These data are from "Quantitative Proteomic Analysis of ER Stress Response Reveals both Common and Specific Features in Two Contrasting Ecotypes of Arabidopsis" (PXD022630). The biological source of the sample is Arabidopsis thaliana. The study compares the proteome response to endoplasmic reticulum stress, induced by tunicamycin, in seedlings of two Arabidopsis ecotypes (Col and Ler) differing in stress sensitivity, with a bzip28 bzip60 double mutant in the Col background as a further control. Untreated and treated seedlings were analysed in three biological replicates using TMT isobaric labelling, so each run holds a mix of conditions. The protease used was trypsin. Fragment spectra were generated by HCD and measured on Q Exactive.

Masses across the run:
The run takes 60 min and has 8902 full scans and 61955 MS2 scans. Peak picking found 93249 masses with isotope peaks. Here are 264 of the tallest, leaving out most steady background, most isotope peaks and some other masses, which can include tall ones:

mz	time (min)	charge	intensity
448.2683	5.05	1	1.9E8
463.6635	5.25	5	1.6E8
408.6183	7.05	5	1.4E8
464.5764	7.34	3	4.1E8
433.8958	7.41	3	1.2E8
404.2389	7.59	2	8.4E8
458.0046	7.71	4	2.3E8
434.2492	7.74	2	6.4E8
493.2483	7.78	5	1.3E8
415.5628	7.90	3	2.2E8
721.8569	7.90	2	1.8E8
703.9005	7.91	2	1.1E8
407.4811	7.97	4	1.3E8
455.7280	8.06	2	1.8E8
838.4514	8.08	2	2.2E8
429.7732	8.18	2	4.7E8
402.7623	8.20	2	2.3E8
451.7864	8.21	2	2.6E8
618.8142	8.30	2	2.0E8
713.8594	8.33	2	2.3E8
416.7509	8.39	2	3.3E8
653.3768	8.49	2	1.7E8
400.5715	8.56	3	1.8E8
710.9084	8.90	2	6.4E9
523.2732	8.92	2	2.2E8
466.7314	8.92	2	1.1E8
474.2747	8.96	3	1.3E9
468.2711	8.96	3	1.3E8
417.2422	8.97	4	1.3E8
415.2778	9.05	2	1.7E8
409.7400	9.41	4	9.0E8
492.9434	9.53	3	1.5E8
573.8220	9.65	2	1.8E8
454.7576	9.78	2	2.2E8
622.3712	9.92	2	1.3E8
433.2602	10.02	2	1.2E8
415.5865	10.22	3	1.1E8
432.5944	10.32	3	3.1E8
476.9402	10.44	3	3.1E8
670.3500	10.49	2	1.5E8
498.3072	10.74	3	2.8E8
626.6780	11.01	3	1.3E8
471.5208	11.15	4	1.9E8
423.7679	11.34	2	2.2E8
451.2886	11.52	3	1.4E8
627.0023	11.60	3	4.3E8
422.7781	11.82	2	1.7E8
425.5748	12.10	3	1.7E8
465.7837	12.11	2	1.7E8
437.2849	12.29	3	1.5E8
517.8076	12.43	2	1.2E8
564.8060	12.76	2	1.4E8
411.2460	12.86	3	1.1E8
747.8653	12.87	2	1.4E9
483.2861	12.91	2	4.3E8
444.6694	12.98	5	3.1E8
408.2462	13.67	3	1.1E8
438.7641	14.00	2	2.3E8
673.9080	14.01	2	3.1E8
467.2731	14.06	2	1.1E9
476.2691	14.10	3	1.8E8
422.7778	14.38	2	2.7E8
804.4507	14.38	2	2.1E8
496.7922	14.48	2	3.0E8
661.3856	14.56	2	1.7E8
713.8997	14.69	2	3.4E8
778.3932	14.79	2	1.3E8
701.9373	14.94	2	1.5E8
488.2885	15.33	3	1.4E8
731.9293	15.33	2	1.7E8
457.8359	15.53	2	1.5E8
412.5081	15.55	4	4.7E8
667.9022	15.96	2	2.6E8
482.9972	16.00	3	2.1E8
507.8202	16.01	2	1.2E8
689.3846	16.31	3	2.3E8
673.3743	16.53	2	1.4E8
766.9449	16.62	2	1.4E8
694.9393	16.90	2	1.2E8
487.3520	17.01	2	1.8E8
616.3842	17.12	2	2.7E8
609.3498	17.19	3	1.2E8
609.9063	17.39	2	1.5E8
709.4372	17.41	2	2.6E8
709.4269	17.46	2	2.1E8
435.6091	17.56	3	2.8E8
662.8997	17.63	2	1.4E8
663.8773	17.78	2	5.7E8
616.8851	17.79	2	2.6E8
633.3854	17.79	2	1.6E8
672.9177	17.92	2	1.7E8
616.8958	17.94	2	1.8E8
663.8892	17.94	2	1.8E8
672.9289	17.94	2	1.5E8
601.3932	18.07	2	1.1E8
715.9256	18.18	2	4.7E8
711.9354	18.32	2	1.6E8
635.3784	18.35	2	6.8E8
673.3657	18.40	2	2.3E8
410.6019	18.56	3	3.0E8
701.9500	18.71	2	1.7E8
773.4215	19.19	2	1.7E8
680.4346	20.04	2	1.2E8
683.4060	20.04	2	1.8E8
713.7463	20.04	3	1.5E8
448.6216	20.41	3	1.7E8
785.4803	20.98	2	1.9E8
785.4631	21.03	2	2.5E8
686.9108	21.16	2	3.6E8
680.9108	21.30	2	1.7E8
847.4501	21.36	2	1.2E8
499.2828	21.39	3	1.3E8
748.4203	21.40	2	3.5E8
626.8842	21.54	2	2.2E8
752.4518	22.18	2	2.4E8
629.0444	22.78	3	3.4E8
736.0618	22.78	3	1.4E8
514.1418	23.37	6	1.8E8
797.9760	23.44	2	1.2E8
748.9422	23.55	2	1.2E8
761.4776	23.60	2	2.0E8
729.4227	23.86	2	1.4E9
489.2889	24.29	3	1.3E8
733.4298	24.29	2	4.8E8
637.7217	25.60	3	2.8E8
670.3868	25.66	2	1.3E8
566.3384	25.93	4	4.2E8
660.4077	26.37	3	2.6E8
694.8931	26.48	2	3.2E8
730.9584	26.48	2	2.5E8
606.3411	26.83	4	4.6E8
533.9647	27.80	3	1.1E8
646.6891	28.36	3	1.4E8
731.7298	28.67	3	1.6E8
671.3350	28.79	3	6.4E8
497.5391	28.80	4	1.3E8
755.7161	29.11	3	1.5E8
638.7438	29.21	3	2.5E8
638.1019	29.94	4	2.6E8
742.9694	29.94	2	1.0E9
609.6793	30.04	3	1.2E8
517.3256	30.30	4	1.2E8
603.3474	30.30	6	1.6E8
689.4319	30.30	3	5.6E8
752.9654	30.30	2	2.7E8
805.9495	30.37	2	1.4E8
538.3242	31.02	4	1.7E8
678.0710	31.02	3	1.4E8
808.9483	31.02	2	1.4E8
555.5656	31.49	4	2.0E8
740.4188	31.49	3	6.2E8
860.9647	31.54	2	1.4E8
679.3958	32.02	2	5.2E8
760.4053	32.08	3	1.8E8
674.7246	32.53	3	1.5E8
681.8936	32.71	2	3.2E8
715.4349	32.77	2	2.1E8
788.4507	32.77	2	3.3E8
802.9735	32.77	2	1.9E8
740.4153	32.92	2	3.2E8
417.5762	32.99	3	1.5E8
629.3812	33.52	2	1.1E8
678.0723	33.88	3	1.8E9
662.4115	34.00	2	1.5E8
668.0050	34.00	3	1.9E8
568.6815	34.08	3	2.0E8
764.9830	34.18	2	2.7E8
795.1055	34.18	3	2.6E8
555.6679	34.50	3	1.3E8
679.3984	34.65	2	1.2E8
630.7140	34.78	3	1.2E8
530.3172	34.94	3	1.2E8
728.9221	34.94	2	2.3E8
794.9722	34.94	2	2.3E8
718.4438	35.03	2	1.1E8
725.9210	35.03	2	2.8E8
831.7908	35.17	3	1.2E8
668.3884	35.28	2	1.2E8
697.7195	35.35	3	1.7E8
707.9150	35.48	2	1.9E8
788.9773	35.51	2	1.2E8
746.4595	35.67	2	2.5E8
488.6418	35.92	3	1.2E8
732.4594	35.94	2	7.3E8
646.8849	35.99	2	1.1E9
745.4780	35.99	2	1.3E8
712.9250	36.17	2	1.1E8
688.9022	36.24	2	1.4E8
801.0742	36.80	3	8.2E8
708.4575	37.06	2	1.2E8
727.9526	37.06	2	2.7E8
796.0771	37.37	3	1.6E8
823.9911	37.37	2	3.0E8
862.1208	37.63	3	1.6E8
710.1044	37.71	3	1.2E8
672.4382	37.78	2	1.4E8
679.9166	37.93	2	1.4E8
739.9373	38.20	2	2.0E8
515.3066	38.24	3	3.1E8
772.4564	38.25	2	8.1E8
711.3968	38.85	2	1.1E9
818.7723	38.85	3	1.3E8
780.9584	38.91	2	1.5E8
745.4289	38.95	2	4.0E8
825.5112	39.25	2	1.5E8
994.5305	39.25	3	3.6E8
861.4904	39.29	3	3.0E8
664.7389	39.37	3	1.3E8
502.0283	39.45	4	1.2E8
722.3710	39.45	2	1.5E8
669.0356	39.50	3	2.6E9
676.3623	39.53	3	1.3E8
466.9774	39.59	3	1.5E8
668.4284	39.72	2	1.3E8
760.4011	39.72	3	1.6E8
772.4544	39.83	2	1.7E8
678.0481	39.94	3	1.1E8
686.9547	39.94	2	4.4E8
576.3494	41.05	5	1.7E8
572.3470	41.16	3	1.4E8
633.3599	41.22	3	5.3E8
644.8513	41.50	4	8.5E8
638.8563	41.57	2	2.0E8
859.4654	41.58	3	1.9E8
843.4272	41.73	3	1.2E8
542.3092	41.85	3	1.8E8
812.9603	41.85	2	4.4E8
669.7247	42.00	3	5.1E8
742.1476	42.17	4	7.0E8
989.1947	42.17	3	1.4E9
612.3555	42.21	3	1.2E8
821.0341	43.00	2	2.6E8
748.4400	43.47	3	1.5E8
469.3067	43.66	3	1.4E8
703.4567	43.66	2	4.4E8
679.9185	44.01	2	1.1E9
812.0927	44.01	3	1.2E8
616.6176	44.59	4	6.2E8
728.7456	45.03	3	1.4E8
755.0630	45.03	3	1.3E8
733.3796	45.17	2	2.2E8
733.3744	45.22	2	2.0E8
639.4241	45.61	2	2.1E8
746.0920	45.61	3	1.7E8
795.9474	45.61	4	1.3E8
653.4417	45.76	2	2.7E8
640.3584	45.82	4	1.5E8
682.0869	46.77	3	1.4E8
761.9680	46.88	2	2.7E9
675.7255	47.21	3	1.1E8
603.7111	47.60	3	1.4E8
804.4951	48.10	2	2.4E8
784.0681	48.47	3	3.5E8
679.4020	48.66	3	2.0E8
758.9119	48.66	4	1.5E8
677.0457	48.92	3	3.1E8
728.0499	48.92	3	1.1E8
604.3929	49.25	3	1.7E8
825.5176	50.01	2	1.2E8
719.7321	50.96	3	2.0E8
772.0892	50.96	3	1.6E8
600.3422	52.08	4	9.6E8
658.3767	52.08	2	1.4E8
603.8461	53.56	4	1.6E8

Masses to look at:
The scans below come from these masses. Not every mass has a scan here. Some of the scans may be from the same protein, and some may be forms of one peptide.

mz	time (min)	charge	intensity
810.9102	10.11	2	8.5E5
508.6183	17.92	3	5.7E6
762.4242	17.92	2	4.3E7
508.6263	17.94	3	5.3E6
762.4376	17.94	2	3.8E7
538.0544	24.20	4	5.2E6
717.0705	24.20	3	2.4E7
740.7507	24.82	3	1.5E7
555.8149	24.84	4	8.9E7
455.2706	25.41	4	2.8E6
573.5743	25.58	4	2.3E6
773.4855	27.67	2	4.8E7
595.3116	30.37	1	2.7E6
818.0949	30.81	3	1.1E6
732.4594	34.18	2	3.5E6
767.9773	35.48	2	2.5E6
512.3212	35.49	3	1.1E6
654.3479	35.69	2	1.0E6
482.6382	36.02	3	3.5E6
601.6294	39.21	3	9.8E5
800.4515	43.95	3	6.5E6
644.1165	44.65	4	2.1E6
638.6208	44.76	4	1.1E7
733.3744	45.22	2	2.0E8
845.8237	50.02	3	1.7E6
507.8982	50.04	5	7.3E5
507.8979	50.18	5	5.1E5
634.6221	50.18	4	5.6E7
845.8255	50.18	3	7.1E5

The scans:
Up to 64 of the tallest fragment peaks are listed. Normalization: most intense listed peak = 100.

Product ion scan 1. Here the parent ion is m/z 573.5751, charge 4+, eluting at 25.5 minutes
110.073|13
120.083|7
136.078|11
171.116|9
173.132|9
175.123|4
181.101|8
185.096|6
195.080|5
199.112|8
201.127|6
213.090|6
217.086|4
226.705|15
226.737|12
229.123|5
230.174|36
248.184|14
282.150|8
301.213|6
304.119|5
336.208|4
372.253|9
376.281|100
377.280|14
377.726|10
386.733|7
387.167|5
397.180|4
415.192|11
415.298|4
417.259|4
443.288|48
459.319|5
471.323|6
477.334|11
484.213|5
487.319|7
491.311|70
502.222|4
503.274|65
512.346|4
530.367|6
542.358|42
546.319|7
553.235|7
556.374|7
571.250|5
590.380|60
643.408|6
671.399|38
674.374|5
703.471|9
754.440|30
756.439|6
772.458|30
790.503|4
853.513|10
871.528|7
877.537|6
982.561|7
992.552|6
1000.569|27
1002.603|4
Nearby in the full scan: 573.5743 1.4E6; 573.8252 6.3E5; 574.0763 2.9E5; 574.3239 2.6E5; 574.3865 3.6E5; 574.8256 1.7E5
Assignment: [TMT6plex]-AAAVETVEPTTDSSIVDK[TMT6plex] [firm]
From: Transketolase-1, chloroplastic (TKL-1, Q8RWV0)
Peak labels: y1+ 376.281, y2+ 491.311, y3+ 590.380, y4+ 703.471, y5+ 790.503, y6+ 877.537, y7+ 992.552, b1+ 301.213, b2+ 372.253, b3+ 443.288, b4+ 542.358, b5+ 671.399, b6+ 772.458, b7+ 871.528, b8+ 1000.569, b6-H2O+ 754.440, b7-H2O+ 853.513, b8-H2O+ 982.561, a3+ 415.298, a5+ 643.408, internal AV 171.116, internal TV-CO 173.132, internal PT-H2O 181.101, internal PT 199.112, internal TV 201.127, internal TD 217.086, internal VE 229.123, internal TDS 304.119, internal PTTD 415.192, internal PTTDS 502.222, intact tag 230.174, y1+ isotope 377.280

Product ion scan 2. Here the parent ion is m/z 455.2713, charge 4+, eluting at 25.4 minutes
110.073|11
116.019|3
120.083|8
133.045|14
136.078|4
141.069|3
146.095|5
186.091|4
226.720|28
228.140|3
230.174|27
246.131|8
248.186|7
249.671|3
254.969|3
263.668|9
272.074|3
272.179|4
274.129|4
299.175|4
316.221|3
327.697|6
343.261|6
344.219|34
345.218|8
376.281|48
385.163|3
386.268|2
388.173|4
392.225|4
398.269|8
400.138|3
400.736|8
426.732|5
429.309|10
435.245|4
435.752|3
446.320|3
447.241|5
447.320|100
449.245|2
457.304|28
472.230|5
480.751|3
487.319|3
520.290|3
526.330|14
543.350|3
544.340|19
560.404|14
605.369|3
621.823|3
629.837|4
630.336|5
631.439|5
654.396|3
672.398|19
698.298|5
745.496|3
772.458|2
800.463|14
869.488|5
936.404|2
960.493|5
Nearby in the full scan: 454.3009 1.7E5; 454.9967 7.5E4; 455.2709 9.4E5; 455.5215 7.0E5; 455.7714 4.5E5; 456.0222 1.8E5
Assignment: [TMT6plex]-NLSQQC[Carbamidomethyl]LNALAK[TMT6plex] [firm]
From: Transketolase-1, chloroplastic (TKL-1, Q8RWV0) (or a close relative)
Peak labels: y1+ 376.281, y2+ 447.320, y3+ 560.404, y4+ 631.439, y5+ 745.496, b1+ 344.219, b2+ 457.304, b3+ 544.340, b4+ 672.398, b5+ 800.463, b6+ 960.493, b3-H2O+ 526.330, b4-H2O+ 654.396, a2+ 429.309, a5+ 772.458, internal NA 186.091, internal LN 228.140, internal C[Carbamidomethyl]L-CO 246.131, internal C[Carbamidomethyl]L 274.129, internal LNA 299.175, internal C[Carbamidomethyl]LN 388.173, immonium C(cam) 133.045, intact tag 230.174, b1+ isotope 345.218

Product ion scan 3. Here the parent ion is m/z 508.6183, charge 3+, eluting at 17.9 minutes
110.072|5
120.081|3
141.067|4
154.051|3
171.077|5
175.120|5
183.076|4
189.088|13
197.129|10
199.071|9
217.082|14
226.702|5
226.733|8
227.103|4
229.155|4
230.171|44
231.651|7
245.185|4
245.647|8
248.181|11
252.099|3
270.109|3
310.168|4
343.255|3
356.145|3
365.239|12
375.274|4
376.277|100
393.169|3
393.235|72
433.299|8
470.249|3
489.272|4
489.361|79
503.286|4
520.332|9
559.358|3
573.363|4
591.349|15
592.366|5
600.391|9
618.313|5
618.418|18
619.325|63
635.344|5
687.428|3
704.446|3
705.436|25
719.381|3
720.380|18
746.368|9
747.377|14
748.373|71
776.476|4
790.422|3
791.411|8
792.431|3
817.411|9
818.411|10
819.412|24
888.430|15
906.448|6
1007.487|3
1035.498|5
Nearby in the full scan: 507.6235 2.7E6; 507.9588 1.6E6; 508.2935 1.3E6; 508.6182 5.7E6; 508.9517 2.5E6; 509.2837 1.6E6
Assignment: [TMT6plex]-YPEEASELK[TMT6plex] [good]
From: Transketolase-1, chloroplastic (TKL-1, Q8RWV0)
Peak labels: y1+ 376.277, y2+ 489.361, y2++ 245.185, y4+ 705.436, y5+ 776.476, b1+ 393.235, b3+ 619.325, b4+ 748.373, b5+ 819.412, b6+ 906.448, y3-H2O+ 600.391, y4-H2O+ 687.428, b6-H2O+ 888.430, a1+ 365.239, a4+ 720.380, a5+ 791.411, internal SE-CO 189.088, internal SE-H2O 199.071, internal SE 217.082, internal PE 227.103, internal PEE 356.145, intact tag 230.171

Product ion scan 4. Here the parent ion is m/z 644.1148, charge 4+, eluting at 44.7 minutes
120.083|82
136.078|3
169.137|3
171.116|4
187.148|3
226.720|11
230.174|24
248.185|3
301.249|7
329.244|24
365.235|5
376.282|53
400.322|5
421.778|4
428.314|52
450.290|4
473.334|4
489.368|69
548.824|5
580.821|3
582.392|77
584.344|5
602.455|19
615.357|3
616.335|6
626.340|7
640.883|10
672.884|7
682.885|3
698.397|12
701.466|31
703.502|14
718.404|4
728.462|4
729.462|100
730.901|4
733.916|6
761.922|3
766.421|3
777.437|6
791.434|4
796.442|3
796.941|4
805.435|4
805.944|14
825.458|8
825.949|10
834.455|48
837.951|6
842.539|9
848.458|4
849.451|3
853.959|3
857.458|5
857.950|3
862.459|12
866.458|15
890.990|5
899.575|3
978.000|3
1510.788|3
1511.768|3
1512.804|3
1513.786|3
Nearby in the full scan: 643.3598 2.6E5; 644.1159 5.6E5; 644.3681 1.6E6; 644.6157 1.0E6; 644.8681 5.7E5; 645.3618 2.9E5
Assignment: no reliable match

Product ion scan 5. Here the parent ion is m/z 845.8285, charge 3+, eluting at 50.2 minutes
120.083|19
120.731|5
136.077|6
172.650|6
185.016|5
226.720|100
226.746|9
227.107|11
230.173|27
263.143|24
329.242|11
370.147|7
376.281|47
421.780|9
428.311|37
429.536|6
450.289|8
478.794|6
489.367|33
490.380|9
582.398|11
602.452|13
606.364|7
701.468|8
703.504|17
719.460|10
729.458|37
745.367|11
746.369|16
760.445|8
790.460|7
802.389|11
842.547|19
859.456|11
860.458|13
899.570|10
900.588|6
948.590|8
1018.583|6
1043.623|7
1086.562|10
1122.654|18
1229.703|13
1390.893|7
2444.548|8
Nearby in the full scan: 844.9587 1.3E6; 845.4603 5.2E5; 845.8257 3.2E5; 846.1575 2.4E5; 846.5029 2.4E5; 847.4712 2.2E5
Assignment: [TMT6plex]-VVPGFLGGSADLASSNMTLLK[TMT6plex] [firm]
From: Transketolase-1, chloroplastic (TKL-1, Q8RWV0)
Peak labels: y1+ 376.281, y2+ 489.367, y3+ 602.452, y4+ 703.504, y6+ 948.590, y8+ 1122.654, b1+ 329.242, b2+ 428.311, b4+ 582.398, b5+ 729.458, b6+ 842.547, b7+ 899.570, b9+ 1043.623, b11+ 1229.703, y7-NH3+ 1018.583, a5+ 701.468, immonium F 120.083, intact tag 230.173, b7+ isotope 900.588

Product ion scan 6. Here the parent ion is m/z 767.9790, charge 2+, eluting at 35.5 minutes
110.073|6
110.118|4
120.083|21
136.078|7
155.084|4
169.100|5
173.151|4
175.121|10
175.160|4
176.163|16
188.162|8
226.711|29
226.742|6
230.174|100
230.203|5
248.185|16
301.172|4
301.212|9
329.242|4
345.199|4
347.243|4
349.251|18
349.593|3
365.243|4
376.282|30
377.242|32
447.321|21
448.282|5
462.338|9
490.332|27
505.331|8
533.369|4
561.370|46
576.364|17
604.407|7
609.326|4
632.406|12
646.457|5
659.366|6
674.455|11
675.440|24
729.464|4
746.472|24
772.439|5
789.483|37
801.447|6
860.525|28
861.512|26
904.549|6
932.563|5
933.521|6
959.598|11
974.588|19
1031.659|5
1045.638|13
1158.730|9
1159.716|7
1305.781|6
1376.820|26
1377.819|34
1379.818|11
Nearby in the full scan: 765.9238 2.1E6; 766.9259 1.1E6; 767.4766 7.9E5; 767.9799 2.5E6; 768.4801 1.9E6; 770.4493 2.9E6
Assignment: [TMT6plex]-FLAIDAVEK[TMT6plex]A [firm]
From: Transketolase-1, chloroplastic (TKL-1, Q8RWV0) (or a close relative)
Peak labels: y2+ 447.321, y3+ 576.364, y4+ 675.440, y5+ 746.472, y6+ 861.512, y7+ 974.588, y8+ 1045.638, y9+ 1158.730, b1+ 377.242, b2+ 490.332, b3+ 561.370, b4+ 674.455, b5+ 789.483, b6+ 860.525, b7+ 959.598, y5-NH3+ 729.464, a1+ 349.251, a2+ 462.338, a3+ 533.369, a4+ 646.457, immonium F 120.083, intact tag 230.174, y9+ isotope 1159.716

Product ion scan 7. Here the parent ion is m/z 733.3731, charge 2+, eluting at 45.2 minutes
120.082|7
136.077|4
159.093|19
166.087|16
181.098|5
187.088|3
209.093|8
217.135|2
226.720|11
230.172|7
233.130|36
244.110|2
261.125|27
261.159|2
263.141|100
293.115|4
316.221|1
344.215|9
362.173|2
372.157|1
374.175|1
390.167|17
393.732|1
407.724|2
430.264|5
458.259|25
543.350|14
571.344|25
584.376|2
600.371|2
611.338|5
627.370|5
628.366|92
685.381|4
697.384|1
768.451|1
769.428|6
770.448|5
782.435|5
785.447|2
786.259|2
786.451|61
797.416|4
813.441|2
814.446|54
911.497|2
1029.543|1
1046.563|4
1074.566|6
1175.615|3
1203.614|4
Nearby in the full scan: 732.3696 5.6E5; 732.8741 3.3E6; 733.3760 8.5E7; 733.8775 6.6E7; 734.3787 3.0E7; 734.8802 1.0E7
Assignment: [TMT6plex]-NNLGWPYEPF [good]
From: Transketolase-1, chloroplastic (TKL-1, Q8RWV0) (or a close relative)
Peak labels: y1+ 166.087, y2+ 263.141, b1+ 344.215, b2+ 458.259, b3+ 571.344, b4+ 628.366, b5+ 814.446, b6+ 911.497, b7+ 1074.566, b8+ 1203.614, y3-H2O+ 374.175, b4-NH3+ 611.338, b5-NH3+ 797.416, a1+ 316.221, a2+ 430.264, a3+ 543.350, a4+ 600.371, a5+ 786.451, a7+ 1046.563, a8+ 1175.615, internal PY-CO 233.130, internal GW 244.110, internal PY 261.125, internal YE 293.115, internal PYE-H2O 372.157, internal PYE 390.167, immonium F 120.082, immonium Y 136.077, immonium W 159.093, intact tag 230.172

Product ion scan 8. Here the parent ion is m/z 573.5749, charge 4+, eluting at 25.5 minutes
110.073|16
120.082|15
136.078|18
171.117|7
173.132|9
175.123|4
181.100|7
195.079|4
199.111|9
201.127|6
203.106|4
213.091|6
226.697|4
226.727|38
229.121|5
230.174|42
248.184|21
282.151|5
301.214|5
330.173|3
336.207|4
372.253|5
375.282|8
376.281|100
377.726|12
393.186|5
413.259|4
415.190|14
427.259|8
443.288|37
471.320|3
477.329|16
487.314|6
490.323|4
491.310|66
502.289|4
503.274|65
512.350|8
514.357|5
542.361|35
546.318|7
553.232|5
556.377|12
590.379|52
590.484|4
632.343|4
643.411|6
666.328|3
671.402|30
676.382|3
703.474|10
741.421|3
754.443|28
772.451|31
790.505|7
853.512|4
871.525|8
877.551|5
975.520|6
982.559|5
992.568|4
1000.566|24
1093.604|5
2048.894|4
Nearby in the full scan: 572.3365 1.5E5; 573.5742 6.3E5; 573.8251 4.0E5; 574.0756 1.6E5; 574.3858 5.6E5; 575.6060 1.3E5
Same precursor as scan 1 and at about the same time. The peaks in common include scan 1's b8+, y1+, y2+, y3+, y4+, y5+, y6+ and y7+.
Assignment: [TMT6plex]-AAAVETVEPTTDSSIVDK[TMT6plex] [firm]
From: Transketolase-1, chloroplastic (TKL-1, Q8RWV0)
Peak labels: y1+ 376.281, y2+ 491.310, y3+ 590.379, y4+ 703.474, y5+ 790.505, y6+ 877.551, y7+ 992.568, y8+ 1093.604, b1+ 301.214, b2+ 372.253, b3+ 443.288, b4+ 542.361, b5+ 671.402, b6+ 772.451, b7+ 871.525, b8+ 1000.566, y7-NH3+ 975.520, b6-H2O+ 754.443, b7-H2O+ 853.512, b8-H2O+ 982.559, a4+ 514.357, a5+ 643.411, internal AV 171.117, internal TV-CO 173.132, internal PT-H2O 181.100, internal PT 199.111, internal TV 201.127, internal TT 203.106, internal VE 229.121, internal VET 330.173, internal PTTD 415.190, intact tag 230.174

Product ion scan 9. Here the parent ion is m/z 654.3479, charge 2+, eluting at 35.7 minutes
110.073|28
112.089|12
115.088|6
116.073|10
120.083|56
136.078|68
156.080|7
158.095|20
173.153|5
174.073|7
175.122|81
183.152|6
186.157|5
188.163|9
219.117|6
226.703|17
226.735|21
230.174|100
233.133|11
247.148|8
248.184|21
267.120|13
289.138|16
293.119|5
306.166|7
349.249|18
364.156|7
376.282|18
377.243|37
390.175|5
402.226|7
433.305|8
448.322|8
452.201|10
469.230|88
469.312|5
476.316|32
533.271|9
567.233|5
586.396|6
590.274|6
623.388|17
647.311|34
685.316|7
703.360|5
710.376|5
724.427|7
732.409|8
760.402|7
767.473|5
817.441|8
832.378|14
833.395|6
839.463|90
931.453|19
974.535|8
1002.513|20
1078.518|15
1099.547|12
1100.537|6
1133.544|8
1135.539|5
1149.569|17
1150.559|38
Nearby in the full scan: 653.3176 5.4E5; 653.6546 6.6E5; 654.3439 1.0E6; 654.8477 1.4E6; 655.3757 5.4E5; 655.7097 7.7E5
Assignment: [TMT6plex]-FVFTDYMR [firm]
From: Transketolase-1, chloroplastic (TKL-1, Q8RWV0) (or a close relative)
Peak labels: y1+ 175.122, y2+ 306.166, y3+ 469.230, y5+ 685.316, y6+ 832.378, y7+ 931.453, b1+ 377.243, b2+ 476.316, b3+ 623.388, b4+ 724.427, b5+ 839.463, b6+ 1002.513, y1-NH3+ 158.095, y2-NH3+ 289.138, y3-NH3+ 452.201, y4-NH3+ 567.233, a1+ 349.249, a2+ 448.322, a6+ 974.535, internal VF 247.148, internal FTD 364.156, immonium R-NH3 112.089, immonium F 120.083, immonium Y 136.078, intact tag 230.174, y6+ isotope 833.395

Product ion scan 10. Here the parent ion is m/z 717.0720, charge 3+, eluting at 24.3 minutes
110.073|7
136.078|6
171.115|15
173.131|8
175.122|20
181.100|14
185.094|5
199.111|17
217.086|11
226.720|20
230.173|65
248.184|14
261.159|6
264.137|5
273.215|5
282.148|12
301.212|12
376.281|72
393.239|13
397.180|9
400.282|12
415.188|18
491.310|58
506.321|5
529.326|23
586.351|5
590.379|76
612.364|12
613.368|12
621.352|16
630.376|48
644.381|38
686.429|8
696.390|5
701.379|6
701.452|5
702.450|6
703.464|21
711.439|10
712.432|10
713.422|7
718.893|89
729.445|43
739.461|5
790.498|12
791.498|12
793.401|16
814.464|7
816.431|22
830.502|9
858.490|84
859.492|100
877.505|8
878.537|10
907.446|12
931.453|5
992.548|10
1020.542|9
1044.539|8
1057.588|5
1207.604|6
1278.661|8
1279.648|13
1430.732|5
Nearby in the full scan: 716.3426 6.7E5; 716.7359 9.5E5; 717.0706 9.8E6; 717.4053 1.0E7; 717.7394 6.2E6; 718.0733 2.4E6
Compared with scan 8, this peptide measures about 142.08 Da lighter. Recurring here: scan 8's b1+, y1+, y2+, y3+, y4+ and y5+. Shifted by that mass: scan 8's b4+ to 400.282 (b2+ here), b5+ to 529.326 (b3+ here), b6+ to 630.376 (b4+ here), b7+ to 729.445 (b5+ here), b8+ to 858.490 (b6+ here).
Assignment: [TMT6plex]-AVETVEPTTDSSIVDK[TMT6plex] [firm]
From: Transketolase-1, chloroplastic (TKL-1, Q8RWV0)
Peak labels: y1+ 376.281, y2+ 491.310, y3+ 590.379, y4+ 703.464, y5+ 790.498, b1+ 301.212, b2+ 400.282, b3+ 529.326, b4+ 630.376, b5+ 729.445, b6+ 858.490, b4-H2O+ 612.364, b5-H2O+ 711.439, a1+ 273.215, a5+ 701.452, a6+ 830.502, internal PT-CO 171.115, internal PT-H2O 181.100, internal PT 199.111, internal TD 217.086, internal PTTD 415.188, intact tag 230.173

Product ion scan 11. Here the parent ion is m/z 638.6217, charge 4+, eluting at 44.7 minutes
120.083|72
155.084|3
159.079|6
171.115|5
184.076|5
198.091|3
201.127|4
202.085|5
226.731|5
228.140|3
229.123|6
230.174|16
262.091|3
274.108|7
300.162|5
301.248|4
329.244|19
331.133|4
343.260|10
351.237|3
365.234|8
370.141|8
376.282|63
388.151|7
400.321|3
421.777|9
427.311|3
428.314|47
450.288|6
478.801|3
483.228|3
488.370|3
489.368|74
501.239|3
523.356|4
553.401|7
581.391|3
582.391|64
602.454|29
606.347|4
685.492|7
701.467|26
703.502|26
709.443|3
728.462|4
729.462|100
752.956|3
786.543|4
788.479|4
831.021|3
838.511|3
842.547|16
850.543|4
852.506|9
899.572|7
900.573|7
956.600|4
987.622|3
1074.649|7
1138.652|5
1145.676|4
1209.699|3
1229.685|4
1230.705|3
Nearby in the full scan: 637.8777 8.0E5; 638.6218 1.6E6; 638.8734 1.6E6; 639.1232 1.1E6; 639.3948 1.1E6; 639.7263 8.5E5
Relative to scan 5, the neutral mass is about 15.99 Da heavier. Recurring here: that scan's b5+, b6+, b7+, b11+, y1+, y2+, y3+ and y4+. Moved by the same mass: that scan's y8+ to 1138.652.
Assignment: [TMT6plex]-VVPGFLGGSADLASSNM[Oxidation]TLLK[TMT6plex] [firm]
From: Transketolase-1, chloroplastic (TKL-1, Q8RWV0)
Peak labels: y1+ 376.282, y2+ 489.368, y3+ 602.454, y4+ 703.502, y5+ 850.543, y8+ 1138.652, y9+ 1209.699, b1+ 329.244, b2+ 428.314, b4+ 582.391, b5+ 729.462, b6+ 842.547, b7+ 899.572, b8+ 956.600, b11+ 1229.685, y4-H2O+ 685.492, y5-CH4SO+ 786.543, y7-CH4SO+ 987.622, y8-CH4SO+ 1074.649, a1+ 301.248, a2+ 400.321, a5+ 701.467, internal PG 155.084, internal SA 159.079, internal LG 171.115, internal SN-H2O 184.076, internal DL-CO 201.127, internal SN 202.085, internal LGG 228.140, internal DL 229.123, internal NM[Oxidation] 262.091, internal SAD 274.108, internal ADL 300.162, internal GSAD 331.133, immonium F 120.083, intact tag 230.174, b7+ isotope 900.573, b11+ isotope 1230.705

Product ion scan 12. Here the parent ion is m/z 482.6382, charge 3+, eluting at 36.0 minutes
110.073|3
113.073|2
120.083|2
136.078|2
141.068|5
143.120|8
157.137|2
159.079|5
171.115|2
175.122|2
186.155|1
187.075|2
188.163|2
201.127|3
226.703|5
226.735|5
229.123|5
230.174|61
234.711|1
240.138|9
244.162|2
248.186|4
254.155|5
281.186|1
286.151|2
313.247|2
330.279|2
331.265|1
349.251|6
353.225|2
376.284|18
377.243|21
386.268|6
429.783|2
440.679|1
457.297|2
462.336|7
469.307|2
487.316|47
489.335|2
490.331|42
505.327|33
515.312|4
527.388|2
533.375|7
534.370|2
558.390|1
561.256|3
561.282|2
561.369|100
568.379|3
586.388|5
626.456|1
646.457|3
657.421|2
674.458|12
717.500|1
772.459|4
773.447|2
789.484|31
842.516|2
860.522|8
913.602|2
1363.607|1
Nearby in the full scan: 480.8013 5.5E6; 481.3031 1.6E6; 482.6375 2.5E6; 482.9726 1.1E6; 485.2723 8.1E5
Against scan 6, this peptide measures about 89.05 Da lighter. Recurring here: that scan's b1+, b2+, b3+, b4+, b5+ and b6+. Moved by the same mass: scan 6's y3+ to 487.316 (y2+ here), y4+ to 586.388 (y3+ here), y5+ to 657.421 (y4+ here), y6+ to 772.459 (y5+ here).
Assignment: [TMT6plex]-FLAIDAVE[Dehydrated]K[TMT6plex] [good]
From: Transketolase-1, chloroplastic (TKL-1, Q8RWV0) (or a close relative)
Peak labels: y1+ 376.284, y2+ 487.316, y2++ 244.162, y3+ 586.388, y4+ 657.421, y5+ 772.459, b1+ 377.243, b2+ 490.331, b3+ 561.369, b4+ 674.458, b5+ 789.484, b6+ 860.522, y2-H2O+ 469.307, y3-H2O+ 568.379, b6-H2O+ 842.516, a1+ 349.251, a2+ 462.336, a3+ 533.375, a4+ 646.457, internal AV-CO 143.120, internal DA-CO 159.079, internal AV 171.115, internal DA 187.075, internal ID-CO 201.127, internal ID 229.123, immonium F 120.083, intact tag 230.174, a3+ isotope 534.370

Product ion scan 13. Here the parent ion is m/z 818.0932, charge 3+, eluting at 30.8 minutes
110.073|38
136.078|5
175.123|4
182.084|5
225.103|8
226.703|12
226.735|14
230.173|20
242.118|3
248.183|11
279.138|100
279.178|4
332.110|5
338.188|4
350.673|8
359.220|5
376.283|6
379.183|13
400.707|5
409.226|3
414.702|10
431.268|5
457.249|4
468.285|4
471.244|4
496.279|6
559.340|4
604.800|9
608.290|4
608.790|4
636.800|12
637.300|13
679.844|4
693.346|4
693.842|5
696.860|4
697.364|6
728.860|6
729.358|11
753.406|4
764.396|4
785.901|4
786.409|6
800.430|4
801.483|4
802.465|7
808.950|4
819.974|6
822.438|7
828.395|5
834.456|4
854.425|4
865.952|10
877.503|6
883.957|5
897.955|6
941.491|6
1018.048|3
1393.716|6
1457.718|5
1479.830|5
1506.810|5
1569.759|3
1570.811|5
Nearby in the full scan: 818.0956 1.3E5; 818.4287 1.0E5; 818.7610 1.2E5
Assignment: [TMT6plex]-EHGM[Oxidation]GAIC[Carbamidomethyl]NGIALHSPGLIPY [firm]
From: Transketolase-1, chloroplastic (TKL-1, Q8RWV0)
Peak labels: y1+ 182.084, y2+ 279.138, b1+ 359.220, b2+ 496.279, b4++ 350.673, b5++ 379.183, b6+ 828.395, b6++ 414.702, b7+ 941.491, b7++ 471.244, b9++ 608.290, b10++ 636.800, b11++ 693.346, b12++ 728.860, b13+ 1569.759, b6-CH4SO+ 764.396, a2+ 468.285, internal HS 225.103, internal SPG 242.118, internal C[Carbamidomethyl]NG 332.110, internal LHS 338.188, internal ALHS 409.226, immonium H 110.073, immonium Y 136.078, intact tag 230.173, b9++ isotope 608.790, b10++ isotope 637.300, b11++ isotope 693.842, b12++ isotope 729.358

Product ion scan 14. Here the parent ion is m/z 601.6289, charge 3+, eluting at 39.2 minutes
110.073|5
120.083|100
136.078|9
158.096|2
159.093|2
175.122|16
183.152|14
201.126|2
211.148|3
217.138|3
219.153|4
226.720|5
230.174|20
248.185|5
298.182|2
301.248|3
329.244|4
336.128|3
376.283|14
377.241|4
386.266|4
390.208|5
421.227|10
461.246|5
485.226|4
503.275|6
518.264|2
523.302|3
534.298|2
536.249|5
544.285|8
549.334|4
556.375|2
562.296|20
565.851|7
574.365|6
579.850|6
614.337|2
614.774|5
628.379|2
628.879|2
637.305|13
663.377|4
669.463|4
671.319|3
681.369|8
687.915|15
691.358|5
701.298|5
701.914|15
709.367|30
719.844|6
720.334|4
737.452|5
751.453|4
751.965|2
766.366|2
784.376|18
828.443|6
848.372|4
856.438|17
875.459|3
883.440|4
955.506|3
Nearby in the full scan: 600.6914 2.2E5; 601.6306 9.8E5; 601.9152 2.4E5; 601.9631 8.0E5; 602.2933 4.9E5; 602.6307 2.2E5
Assignment: [TMT6plex]-C[Carbamidomethyl]ATFFVFTDYM[Oxidation]R [firm]
From: Transketolase-1, chloroplastic (TKL-1, Q8RWV0) (or a close relative)
Peak labels: y1+ 175.122, y3+ 485.226, y5+ 701.298, y6+ 848.372, b1+ 390.208, b2+ 461.246, b3+ 562.296, b4+ 709.367, b5+ 856.438, b6+ 955.506, y1-NH3+ 158.096, y3-CH4SO+ 421.227, y4-CH4SO+ 536.249, y5-CH4SO+ 637.305, y6-CH4SO+ 784.376, y7-CH4SO+ 883.440, b3-H2O+ 544.285, b4-H2O+ 691.358, a3+ 534.298, a4+ 681.369, a5+ 828.443, immonium F 120.083, immonium Y 136.078, intact tag 230.174

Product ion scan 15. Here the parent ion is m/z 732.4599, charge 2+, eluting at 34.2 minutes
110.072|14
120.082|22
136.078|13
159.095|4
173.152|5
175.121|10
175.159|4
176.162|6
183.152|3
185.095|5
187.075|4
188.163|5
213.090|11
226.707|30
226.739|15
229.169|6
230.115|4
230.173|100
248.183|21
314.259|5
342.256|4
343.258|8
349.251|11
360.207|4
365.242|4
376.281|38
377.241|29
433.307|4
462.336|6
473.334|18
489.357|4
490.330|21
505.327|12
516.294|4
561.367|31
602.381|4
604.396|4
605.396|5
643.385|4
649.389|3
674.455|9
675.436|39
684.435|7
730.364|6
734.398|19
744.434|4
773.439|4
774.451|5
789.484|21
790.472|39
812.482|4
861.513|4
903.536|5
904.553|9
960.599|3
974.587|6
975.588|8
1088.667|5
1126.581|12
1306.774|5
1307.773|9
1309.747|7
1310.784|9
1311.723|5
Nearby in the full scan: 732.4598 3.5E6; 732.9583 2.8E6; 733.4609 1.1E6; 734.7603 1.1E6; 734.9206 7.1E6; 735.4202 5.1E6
Compared with scan 12, this peptide measures about 18.01 Da heavier. Recurring here: that scan's b1+, b2+, b3+, b4+, b5+ and y1+. Moved by the same mass: that scan's y2+ to 505.327, y3+ to 604.396, y4+ to 675.436, y5+ to 790.472.
Assignment: [TMT6plex]-FLAIDAVEK[TMT6plex] [firm]
From: Transketolase-1, chloroplastic (TKL-1, Q8RWV0) (or a close relative)
Peak labels: y1+ 376.281, y2+ 505.327, y3+ 604.396, y4+ 675.436, y5+ 790.472, y7+ 974.587, b1+ 377.241, b2+ 490.330, b3+ 561.367, b4+ 674.455, b5+ 789.484, y5-NH3+ 773.439, a1+ 349.251, a2+ 462.336, immonium F 120.082, intact tag 230.173

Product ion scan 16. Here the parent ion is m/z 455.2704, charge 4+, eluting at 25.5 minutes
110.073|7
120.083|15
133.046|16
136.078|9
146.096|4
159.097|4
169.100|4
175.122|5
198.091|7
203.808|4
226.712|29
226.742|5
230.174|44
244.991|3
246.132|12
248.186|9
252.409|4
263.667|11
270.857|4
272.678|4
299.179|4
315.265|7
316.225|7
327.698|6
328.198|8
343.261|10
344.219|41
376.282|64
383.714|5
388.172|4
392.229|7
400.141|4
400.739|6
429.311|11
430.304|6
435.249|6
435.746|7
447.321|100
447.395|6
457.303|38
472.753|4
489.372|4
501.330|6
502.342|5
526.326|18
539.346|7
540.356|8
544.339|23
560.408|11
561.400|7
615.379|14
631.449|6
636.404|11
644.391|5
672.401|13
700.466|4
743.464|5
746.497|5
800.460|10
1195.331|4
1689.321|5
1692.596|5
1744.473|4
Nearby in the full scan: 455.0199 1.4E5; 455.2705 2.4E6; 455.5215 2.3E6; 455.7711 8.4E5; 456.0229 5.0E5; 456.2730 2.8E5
The same precursor as scan 2 and at about the same time. Shared peaks include scan 2's b2+, b3+, b4+, b5+, y1+, y2+, y3+ and y4+.
Assignment: [TMT6plex]-NLSQQC[Carbamidomethyl]LNALAK[TMT6plex] [firm]
From: Transketolase-1, chloroplastic (TKL-1, Q8RWV0) (or a close relative)
Peak labels: y1+ 376.282, y2+ 447.321, y3+ 560.408, y4+ 631.449, y4++ 316.225, b1+ 344.219, b2+ 457.303, b3+ 544.339, b4+ 672.401, b5+ 800.460, b3-H2O+ 526.326, a2+ 429.311, internal LNA 299.179, internal C[Carbamidomethyl]LN 388.172, immonium C(cam) 133.046, intact tag 230.174

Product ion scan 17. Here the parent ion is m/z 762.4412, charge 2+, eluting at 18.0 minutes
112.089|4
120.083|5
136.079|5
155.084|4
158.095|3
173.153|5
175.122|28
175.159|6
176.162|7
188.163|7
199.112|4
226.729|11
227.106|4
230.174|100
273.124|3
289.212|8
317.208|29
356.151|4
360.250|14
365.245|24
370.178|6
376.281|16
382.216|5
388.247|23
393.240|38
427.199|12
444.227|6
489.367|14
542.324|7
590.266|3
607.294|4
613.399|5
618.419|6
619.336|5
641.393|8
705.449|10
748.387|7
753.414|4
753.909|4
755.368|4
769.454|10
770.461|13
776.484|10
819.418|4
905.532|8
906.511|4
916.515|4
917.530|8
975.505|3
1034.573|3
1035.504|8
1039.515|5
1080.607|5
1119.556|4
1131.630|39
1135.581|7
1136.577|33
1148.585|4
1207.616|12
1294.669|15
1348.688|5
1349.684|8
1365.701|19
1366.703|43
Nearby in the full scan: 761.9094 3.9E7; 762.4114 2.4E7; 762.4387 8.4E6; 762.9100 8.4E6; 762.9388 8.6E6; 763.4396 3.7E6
The same neutral mass as scan 3, in a different charge state and at about the same time. Shared peaks include scan 3's b1+, b3+, b4+, b5+, y1+, y2+, y4+ and y5+.
Assignment: [TMT6plex]-YPEEASELK[TMT6plex] [firm]
From: Transketolase-1, chloroplastic (TKL-1, Q8RWV0)
Peak labels: y1+ 376.281, y2+ 489.367, y3+ 618.419, y4+ 705.449, y5+ 776.484, y6+ 905.532, y7+ 1034.573, y8+ 1131.630, b1+ 393.240, b3+ 619.336, b4+ 748.387, b5+ 819.418, b7+ 1035.504, b8+ 1148.585, a1+ 365.245, precursor-NH3++ 753.909, internal PEE 356.151, immonium Y 136.079, intact tag 230.174

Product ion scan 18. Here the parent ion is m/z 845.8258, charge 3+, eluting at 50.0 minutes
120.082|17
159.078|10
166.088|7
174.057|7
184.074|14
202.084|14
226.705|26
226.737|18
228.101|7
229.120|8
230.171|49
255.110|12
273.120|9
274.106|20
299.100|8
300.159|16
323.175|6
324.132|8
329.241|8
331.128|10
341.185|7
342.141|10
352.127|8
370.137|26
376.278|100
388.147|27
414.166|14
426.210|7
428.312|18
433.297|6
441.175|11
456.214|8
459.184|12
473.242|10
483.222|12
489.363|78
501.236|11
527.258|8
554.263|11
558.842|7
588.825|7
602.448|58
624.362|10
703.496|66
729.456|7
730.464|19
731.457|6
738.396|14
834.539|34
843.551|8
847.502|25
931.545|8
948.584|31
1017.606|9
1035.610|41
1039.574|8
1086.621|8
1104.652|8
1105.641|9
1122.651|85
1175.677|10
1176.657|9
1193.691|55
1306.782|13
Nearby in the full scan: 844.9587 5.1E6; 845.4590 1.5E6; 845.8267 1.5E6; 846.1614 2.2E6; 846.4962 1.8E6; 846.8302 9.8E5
Same precursor as scan 5 and at about the same time. Shared peaks include scan 5's b2+, b5+, y1+, y2+, y3+, y4+, y6+ and y8+.
Assignment: [TMT6plex]-VVPGFLGGSADLASSNMTLLK[TMT6plex] [firm]
From: Transketolase-1, chloroplastic (TKL-1, Q8RWV0)
Peak labels: y1+ 376.278, y2+ 489.363, y3+ 602.448, y4+ 703.496, y5+ 834.539, y6+ 948.584, y7+ 1035.610, y8+ 1122.651, y9+ 1193.691, y10+ 1306.782, b1+ 329.241, b2+ 428.312, b5+ 729.456, y6-NH3+ 931.545, y7-H2O+ 1017.606, y8-H2O+ 1104.652, y9-H2O+ 1175.677, y9-NH3+ 1176.657, y9-NH3++ 588.825, internal SA 159.078, internal SN-H2O 184.074, internal SN 202.084, internal DL 229.120, internal GGSA 273.120, internal SAD 274.106, internal ADL 300.159, internal GSAD 331.128, immonium F 120.082, intact tag 230.171, y8-H2O+ isotope 1105.641

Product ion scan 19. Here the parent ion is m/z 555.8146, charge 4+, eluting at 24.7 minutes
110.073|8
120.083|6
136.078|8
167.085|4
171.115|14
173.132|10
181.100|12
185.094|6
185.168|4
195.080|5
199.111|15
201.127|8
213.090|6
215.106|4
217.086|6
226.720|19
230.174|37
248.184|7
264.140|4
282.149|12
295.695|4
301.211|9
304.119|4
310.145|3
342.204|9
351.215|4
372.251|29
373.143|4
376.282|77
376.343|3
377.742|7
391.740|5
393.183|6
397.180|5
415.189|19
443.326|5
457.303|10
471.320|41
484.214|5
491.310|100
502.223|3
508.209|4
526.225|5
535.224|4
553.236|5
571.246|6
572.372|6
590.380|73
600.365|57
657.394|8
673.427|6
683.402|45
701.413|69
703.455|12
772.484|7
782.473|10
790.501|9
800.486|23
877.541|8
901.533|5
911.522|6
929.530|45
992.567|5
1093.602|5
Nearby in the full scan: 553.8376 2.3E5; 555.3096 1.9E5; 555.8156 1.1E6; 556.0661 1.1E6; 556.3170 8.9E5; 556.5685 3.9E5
Compared with scan 10, the neutral mass is about 71.04 Da heavier. The peaks in common include scan 10's b1+, y1+, y2+, y3+ and y5+. Shifted by that mass: that scan's b2+ to 471.320 (b3+ here), b3+ to 600.365 (b4+ here), b4+ to 701.413 (b5+ here), b5+ to 800.486 (b6+ here), b6+ to 929.530 (b7+ here).
Assignment: [TMT6plex]-AAVETVEPTTDSSIVDK[TMT6plex] [firm]
From: Transketolase-1, chloroplastic (TKL-1, Q8RWV0)
Peak labels: y1+ 376.282, y2+ 491.310, y3+ 590.380, y3++ 295.695, y5+ 790.501, y6+ 877.541, y7+ 992.567, y8+ 1093.602, b1+ 301.211, b2+ 372.251, b3+ 471.320, b4+ 600.365, b5+ 701.413, b6+ 800.486, b7+ 929.530, y3-H2O+ 572.372, y5-H2O+ 772.484, b5-H2O+ 683.402, b6-H2O+ 782.473, b7-H2O+ 911.522, a3+ 443.326, a5+ 673.427, a7+ 901.533, internal AV 171.115, internal TV-CO 173.132, internal PT-H2O 181.100, internal PT 199.111, internal TV 201.127, internal VD 215.106, internal TD 217.086, internal TDS 304.119, internal PTTD 415.189, internal PTTDS 502.223, intact tag 230.174

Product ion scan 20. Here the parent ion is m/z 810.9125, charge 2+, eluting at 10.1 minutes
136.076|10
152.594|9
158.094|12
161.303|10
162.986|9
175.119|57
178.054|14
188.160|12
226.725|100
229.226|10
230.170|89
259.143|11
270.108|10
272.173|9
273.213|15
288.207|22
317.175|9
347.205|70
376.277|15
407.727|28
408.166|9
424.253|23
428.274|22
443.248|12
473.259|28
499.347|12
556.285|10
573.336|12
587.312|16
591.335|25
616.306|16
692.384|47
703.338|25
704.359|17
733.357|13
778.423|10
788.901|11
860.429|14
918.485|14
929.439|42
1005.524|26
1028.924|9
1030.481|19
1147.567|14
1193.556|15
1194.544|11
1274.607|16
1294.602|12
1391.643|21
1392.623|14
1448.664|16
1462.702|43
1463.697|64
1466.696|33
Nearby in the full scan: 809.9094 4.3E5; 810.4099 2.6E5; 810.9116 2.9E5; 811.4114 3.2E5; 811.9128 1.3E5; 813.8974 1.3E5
Assignment: [TMT6plex]-PTYTPESPGDATR [firm]
From: Transketolase-1, chloroplastic (TKL-1, Q8RWV0)
Peak labels: y1+ 175.119, y3+ 347.205, y6+ 616.306, y7+ 703.338, y9+ 929.439, y10+ 1030.481, y11+ 1193.556, y12+ 1294.602, b2+ 428.274, b3+ 591.335, b4+ 692.384, b6+ 918.485, b7+ 1005.524, b10+ 1274.607, y1-NH3+ 158.094, y2-NH3+ 259.143, b3-H2O+ 573.336, internal PGD 270.108, immonium Y 136.076, intact tag 230.170, y11+ isotope 1194.544

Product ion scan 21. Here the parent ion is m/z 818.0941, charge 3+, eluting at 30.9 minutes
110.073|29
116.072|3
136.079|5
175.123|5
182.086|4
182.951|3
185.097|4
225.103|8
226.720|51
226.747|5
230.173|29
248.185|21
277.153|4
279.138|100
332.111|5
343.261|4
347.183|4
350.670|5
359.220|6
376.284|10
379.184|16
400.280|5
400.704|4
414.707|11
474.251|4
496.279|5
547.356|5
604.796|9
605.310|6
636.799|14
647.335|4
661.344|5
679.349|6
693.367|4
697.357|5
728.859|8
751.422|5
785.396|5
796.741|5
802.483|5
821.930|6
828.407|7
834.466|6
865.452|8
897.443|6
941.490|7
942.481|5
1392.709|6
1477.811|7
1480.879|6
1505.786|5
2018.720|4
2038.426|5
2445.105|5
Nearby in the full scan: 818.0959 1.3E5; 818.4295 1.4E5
Same precursor as scan 13 and at about the same time. Recurring here: scan 13's b5++, b6+, b6++, b7+, b10++, b12++, y1+ and y2+.
Assignment: [TMT6plex]-EHGM[Oxidation]GAIC[Carbamidomethyl]NGIALHSPGLIPY [firm]
From: Transketolase-1, chloroplastic (TKL-1, Q8RWV0)
Peak labels: y1+ 182.086, y2+ 279.138, b1+ 359.220, b2+ 496.279, b3++ 277.153, b4++ 350.670, b5++ 379.184, b6+ 828.407, b6++ 414.707, b7+ 941.490, b10++ 636.799, b12++ 728.859, b13++ 785.396, b15++ 897.443, y8-H2O+ 865.452, b5-CH4SO+ 693.367, b12-CH4SO+ 1392.709, b13-CH4SO+ 1505.786, internal SP 185.097, internal HS 225.103, internal C[Carbamidomethyl]NG 332.111, immonium H 110.073, immonium Y 136.079, intact tag 230.173, b7+ isotope 942.481

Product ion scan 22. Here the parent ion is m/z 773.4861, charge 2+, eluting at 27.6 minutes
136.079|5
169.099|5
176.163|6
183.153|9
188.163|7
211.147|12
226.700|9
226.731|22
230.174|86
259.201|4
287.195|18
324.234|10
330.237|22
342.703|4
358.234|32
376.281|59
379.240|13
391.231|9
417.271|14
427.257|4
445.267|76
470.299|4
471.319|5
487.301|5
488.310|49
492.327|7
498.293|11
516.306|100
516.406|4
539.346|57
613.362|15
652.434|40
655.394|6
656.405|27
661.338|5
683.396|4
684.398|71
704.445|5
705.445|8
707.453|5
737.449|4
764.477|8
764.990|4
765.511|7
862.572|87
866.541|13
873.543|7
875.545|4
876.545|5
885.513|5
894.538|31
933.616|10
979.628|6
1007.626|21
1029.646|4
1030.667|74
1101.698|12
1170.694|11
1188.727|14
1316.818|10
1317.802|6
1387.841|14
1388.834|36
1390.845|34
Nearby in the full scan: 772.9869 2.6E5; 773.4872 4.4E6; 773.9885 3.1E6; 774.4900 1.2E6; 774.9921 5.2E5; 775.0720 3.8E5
Assignment: [TMT6plex]-GASAPAPLLYK[TMT6plex] [firm]
From: Transketolase-1, chloroplastic (TKL-1, Q8RWV0)
Peak labels: y1+ 376.281, y2+ 539.346, y3+ 652.434, y4+ 765.511, y5+ 862.572, y6+ 933.616, y7+ 1030.667, y8+ 1101.698, y9+ 1188.727, b1+ 287.195, b2+ 358.234, b3+ 445.267, b4+ 516.306, b5+ 613.362, b6+ 684.398, b8+ 894.538, b9+ 1007.626, b10+ 1170.694, b3-H2O+ 427.257, b4-H2O+ 498.293, a1+ 259.201, a2+ 330.237, a3+ 417.271, a4+ 488.310, a6+ 656.405, a8+ 866.541, a9+ 979.628, precursor-H2O++ 764.477, internal AP 169.099, internal PL-CO 183.153, internal PL 211.147, internal PLL 324.234, internal PAPL 379.240, internal PLLY 487.301, internal PAPLL 492.327, internal PAPLLY 655.394, immonium Y 136.079, intact tag 230.174, precursor-H2O++ isotope 764.990

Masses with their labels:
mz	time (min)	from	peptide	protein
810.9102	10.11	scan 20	[TMT6plex]-PTYTPESPGDATR	TKL-1
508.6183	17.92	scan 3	[TMT6plex]-YPEEASELK[TMT6plex]	TKL-1
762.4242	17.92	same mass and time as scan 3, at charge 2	[TMT6plex]-YPEEASELK[TMT6plex]	TKL-1
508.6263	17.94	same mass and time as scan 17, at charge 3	[TMT6plex]-YPEEASELK[TMT6plex]	TKL-1
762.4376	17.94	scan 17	[TMT6plex]-YPEEASELK[TMT6plex]	TKL-1
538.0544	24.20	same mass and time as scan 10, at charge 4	[TMT6plex]-AVETVEPTTDSSIVDK[TMT6plex]	TKL-1
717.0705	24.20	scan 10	[TMT6plex]-AVETVEPTTDSSIVDK[TMT6plex]	TKL-1
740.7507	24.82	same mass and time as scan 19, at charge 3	[TMT6plex]-AAVETVEPTTDSSIVDK[TMT6plex]	TKL-1
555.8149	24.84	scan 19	[TMT6plex]-AAVETVEPTTDSSIVDK[TMT6plex]	TKL-1
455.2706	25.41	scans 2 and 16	[TMT6plex]-NLSQQC[Carbamidomethyl]LNALAK[TMT6plex]	TKL-1 (or a close relative)
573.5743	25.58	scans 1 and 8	[TMT6plex]-AAAVETVEPTTDSSIVDK[TMT6plex]	TKL-1
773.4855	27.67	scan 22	[TMT6plex]-GASAPAPLLYK[TMT6plex]	TKL-1
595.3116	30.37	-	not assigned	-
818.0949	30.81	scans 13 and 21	[TMT6plex]-EHGM[Oxidation]GAIC[Carbamidomethyl]NGIALHSPGLIPY	TKL-1
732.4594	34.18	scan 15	[TMT6plex]-FLAIDAVEK[TMT6plex]	TKL-1 (or a close relative)
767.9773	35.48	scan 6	[TMT6plex]-FLAIDAVEK[TMT6plex]A	TKL-1 (or a close relative)
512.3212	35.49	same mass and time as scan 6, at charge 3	[TMT6plex]-FLAIDAVEK[TMT6plex]A	TKL-1 (or a close relative)
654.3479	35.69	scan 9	[TMT6plex]-FVFTDYMR	TKL-1 (or a close relative)
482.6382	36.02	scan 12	[TMT6plex]-FLAIDAVE[Dehydrated]K[TMT6plex]	TKL-1 (or a close relative)
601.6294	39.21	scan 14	[TMT6plex]-C[Carbamidomethyl]ATFFVFTDYM[Oxidation]R	TKL-1 (or a close relative)
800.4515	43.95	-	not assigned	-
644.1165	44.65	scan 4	not assigned	-
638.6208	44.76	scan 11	[TMT6plex]-VVPGFLGGSADLASSNM[Oxidation]TLLK[TMT6plex]	TKL-1
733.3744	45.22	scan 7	[TMT6plex]-NNLGWPYEPF	TKL-1 (or a close relative)
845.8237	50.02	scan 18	[TMT6plex]-VVPGFLGGSADLASSNMTLLK[TMT6plex]	TKL-1
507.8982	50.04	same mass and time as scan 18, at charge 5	[TMT6plex]-VVPGFLGGSADLASSNMTLLK[TMT6plex]	TKL-1
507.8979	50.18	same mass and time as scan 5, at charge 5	[TMT6plex]-VVPGFLGGSADLASSNMTLLK[TMT6plex]	TKL-1
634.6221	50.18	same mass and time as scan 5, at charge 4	[TMT6plex]-VVPGFLGGSADLASSNMTLLK[TMT6plex]	TKL-1
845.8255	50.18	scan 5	[TMT6plex]-VVPGFLGGSADLASSNMTLLK[TMT6plex]	TKL-1

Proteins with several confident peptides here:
- Scans 1, 2, 3, 5, 6, 7, 8, 9, 10, 11, 12, 13, 14, 15, 16, 17, 18, 19, 20, 21 and 22: 14 peptides of Transketolase-1, chloroplastic (TKL-1, Q8RWV0). These scans cover residues 66-83, 90-99, 354-363, 398-406, 422-467, 488-520 and 714-724 of its 741 residues. 6 of the peptides could also come from a close relative.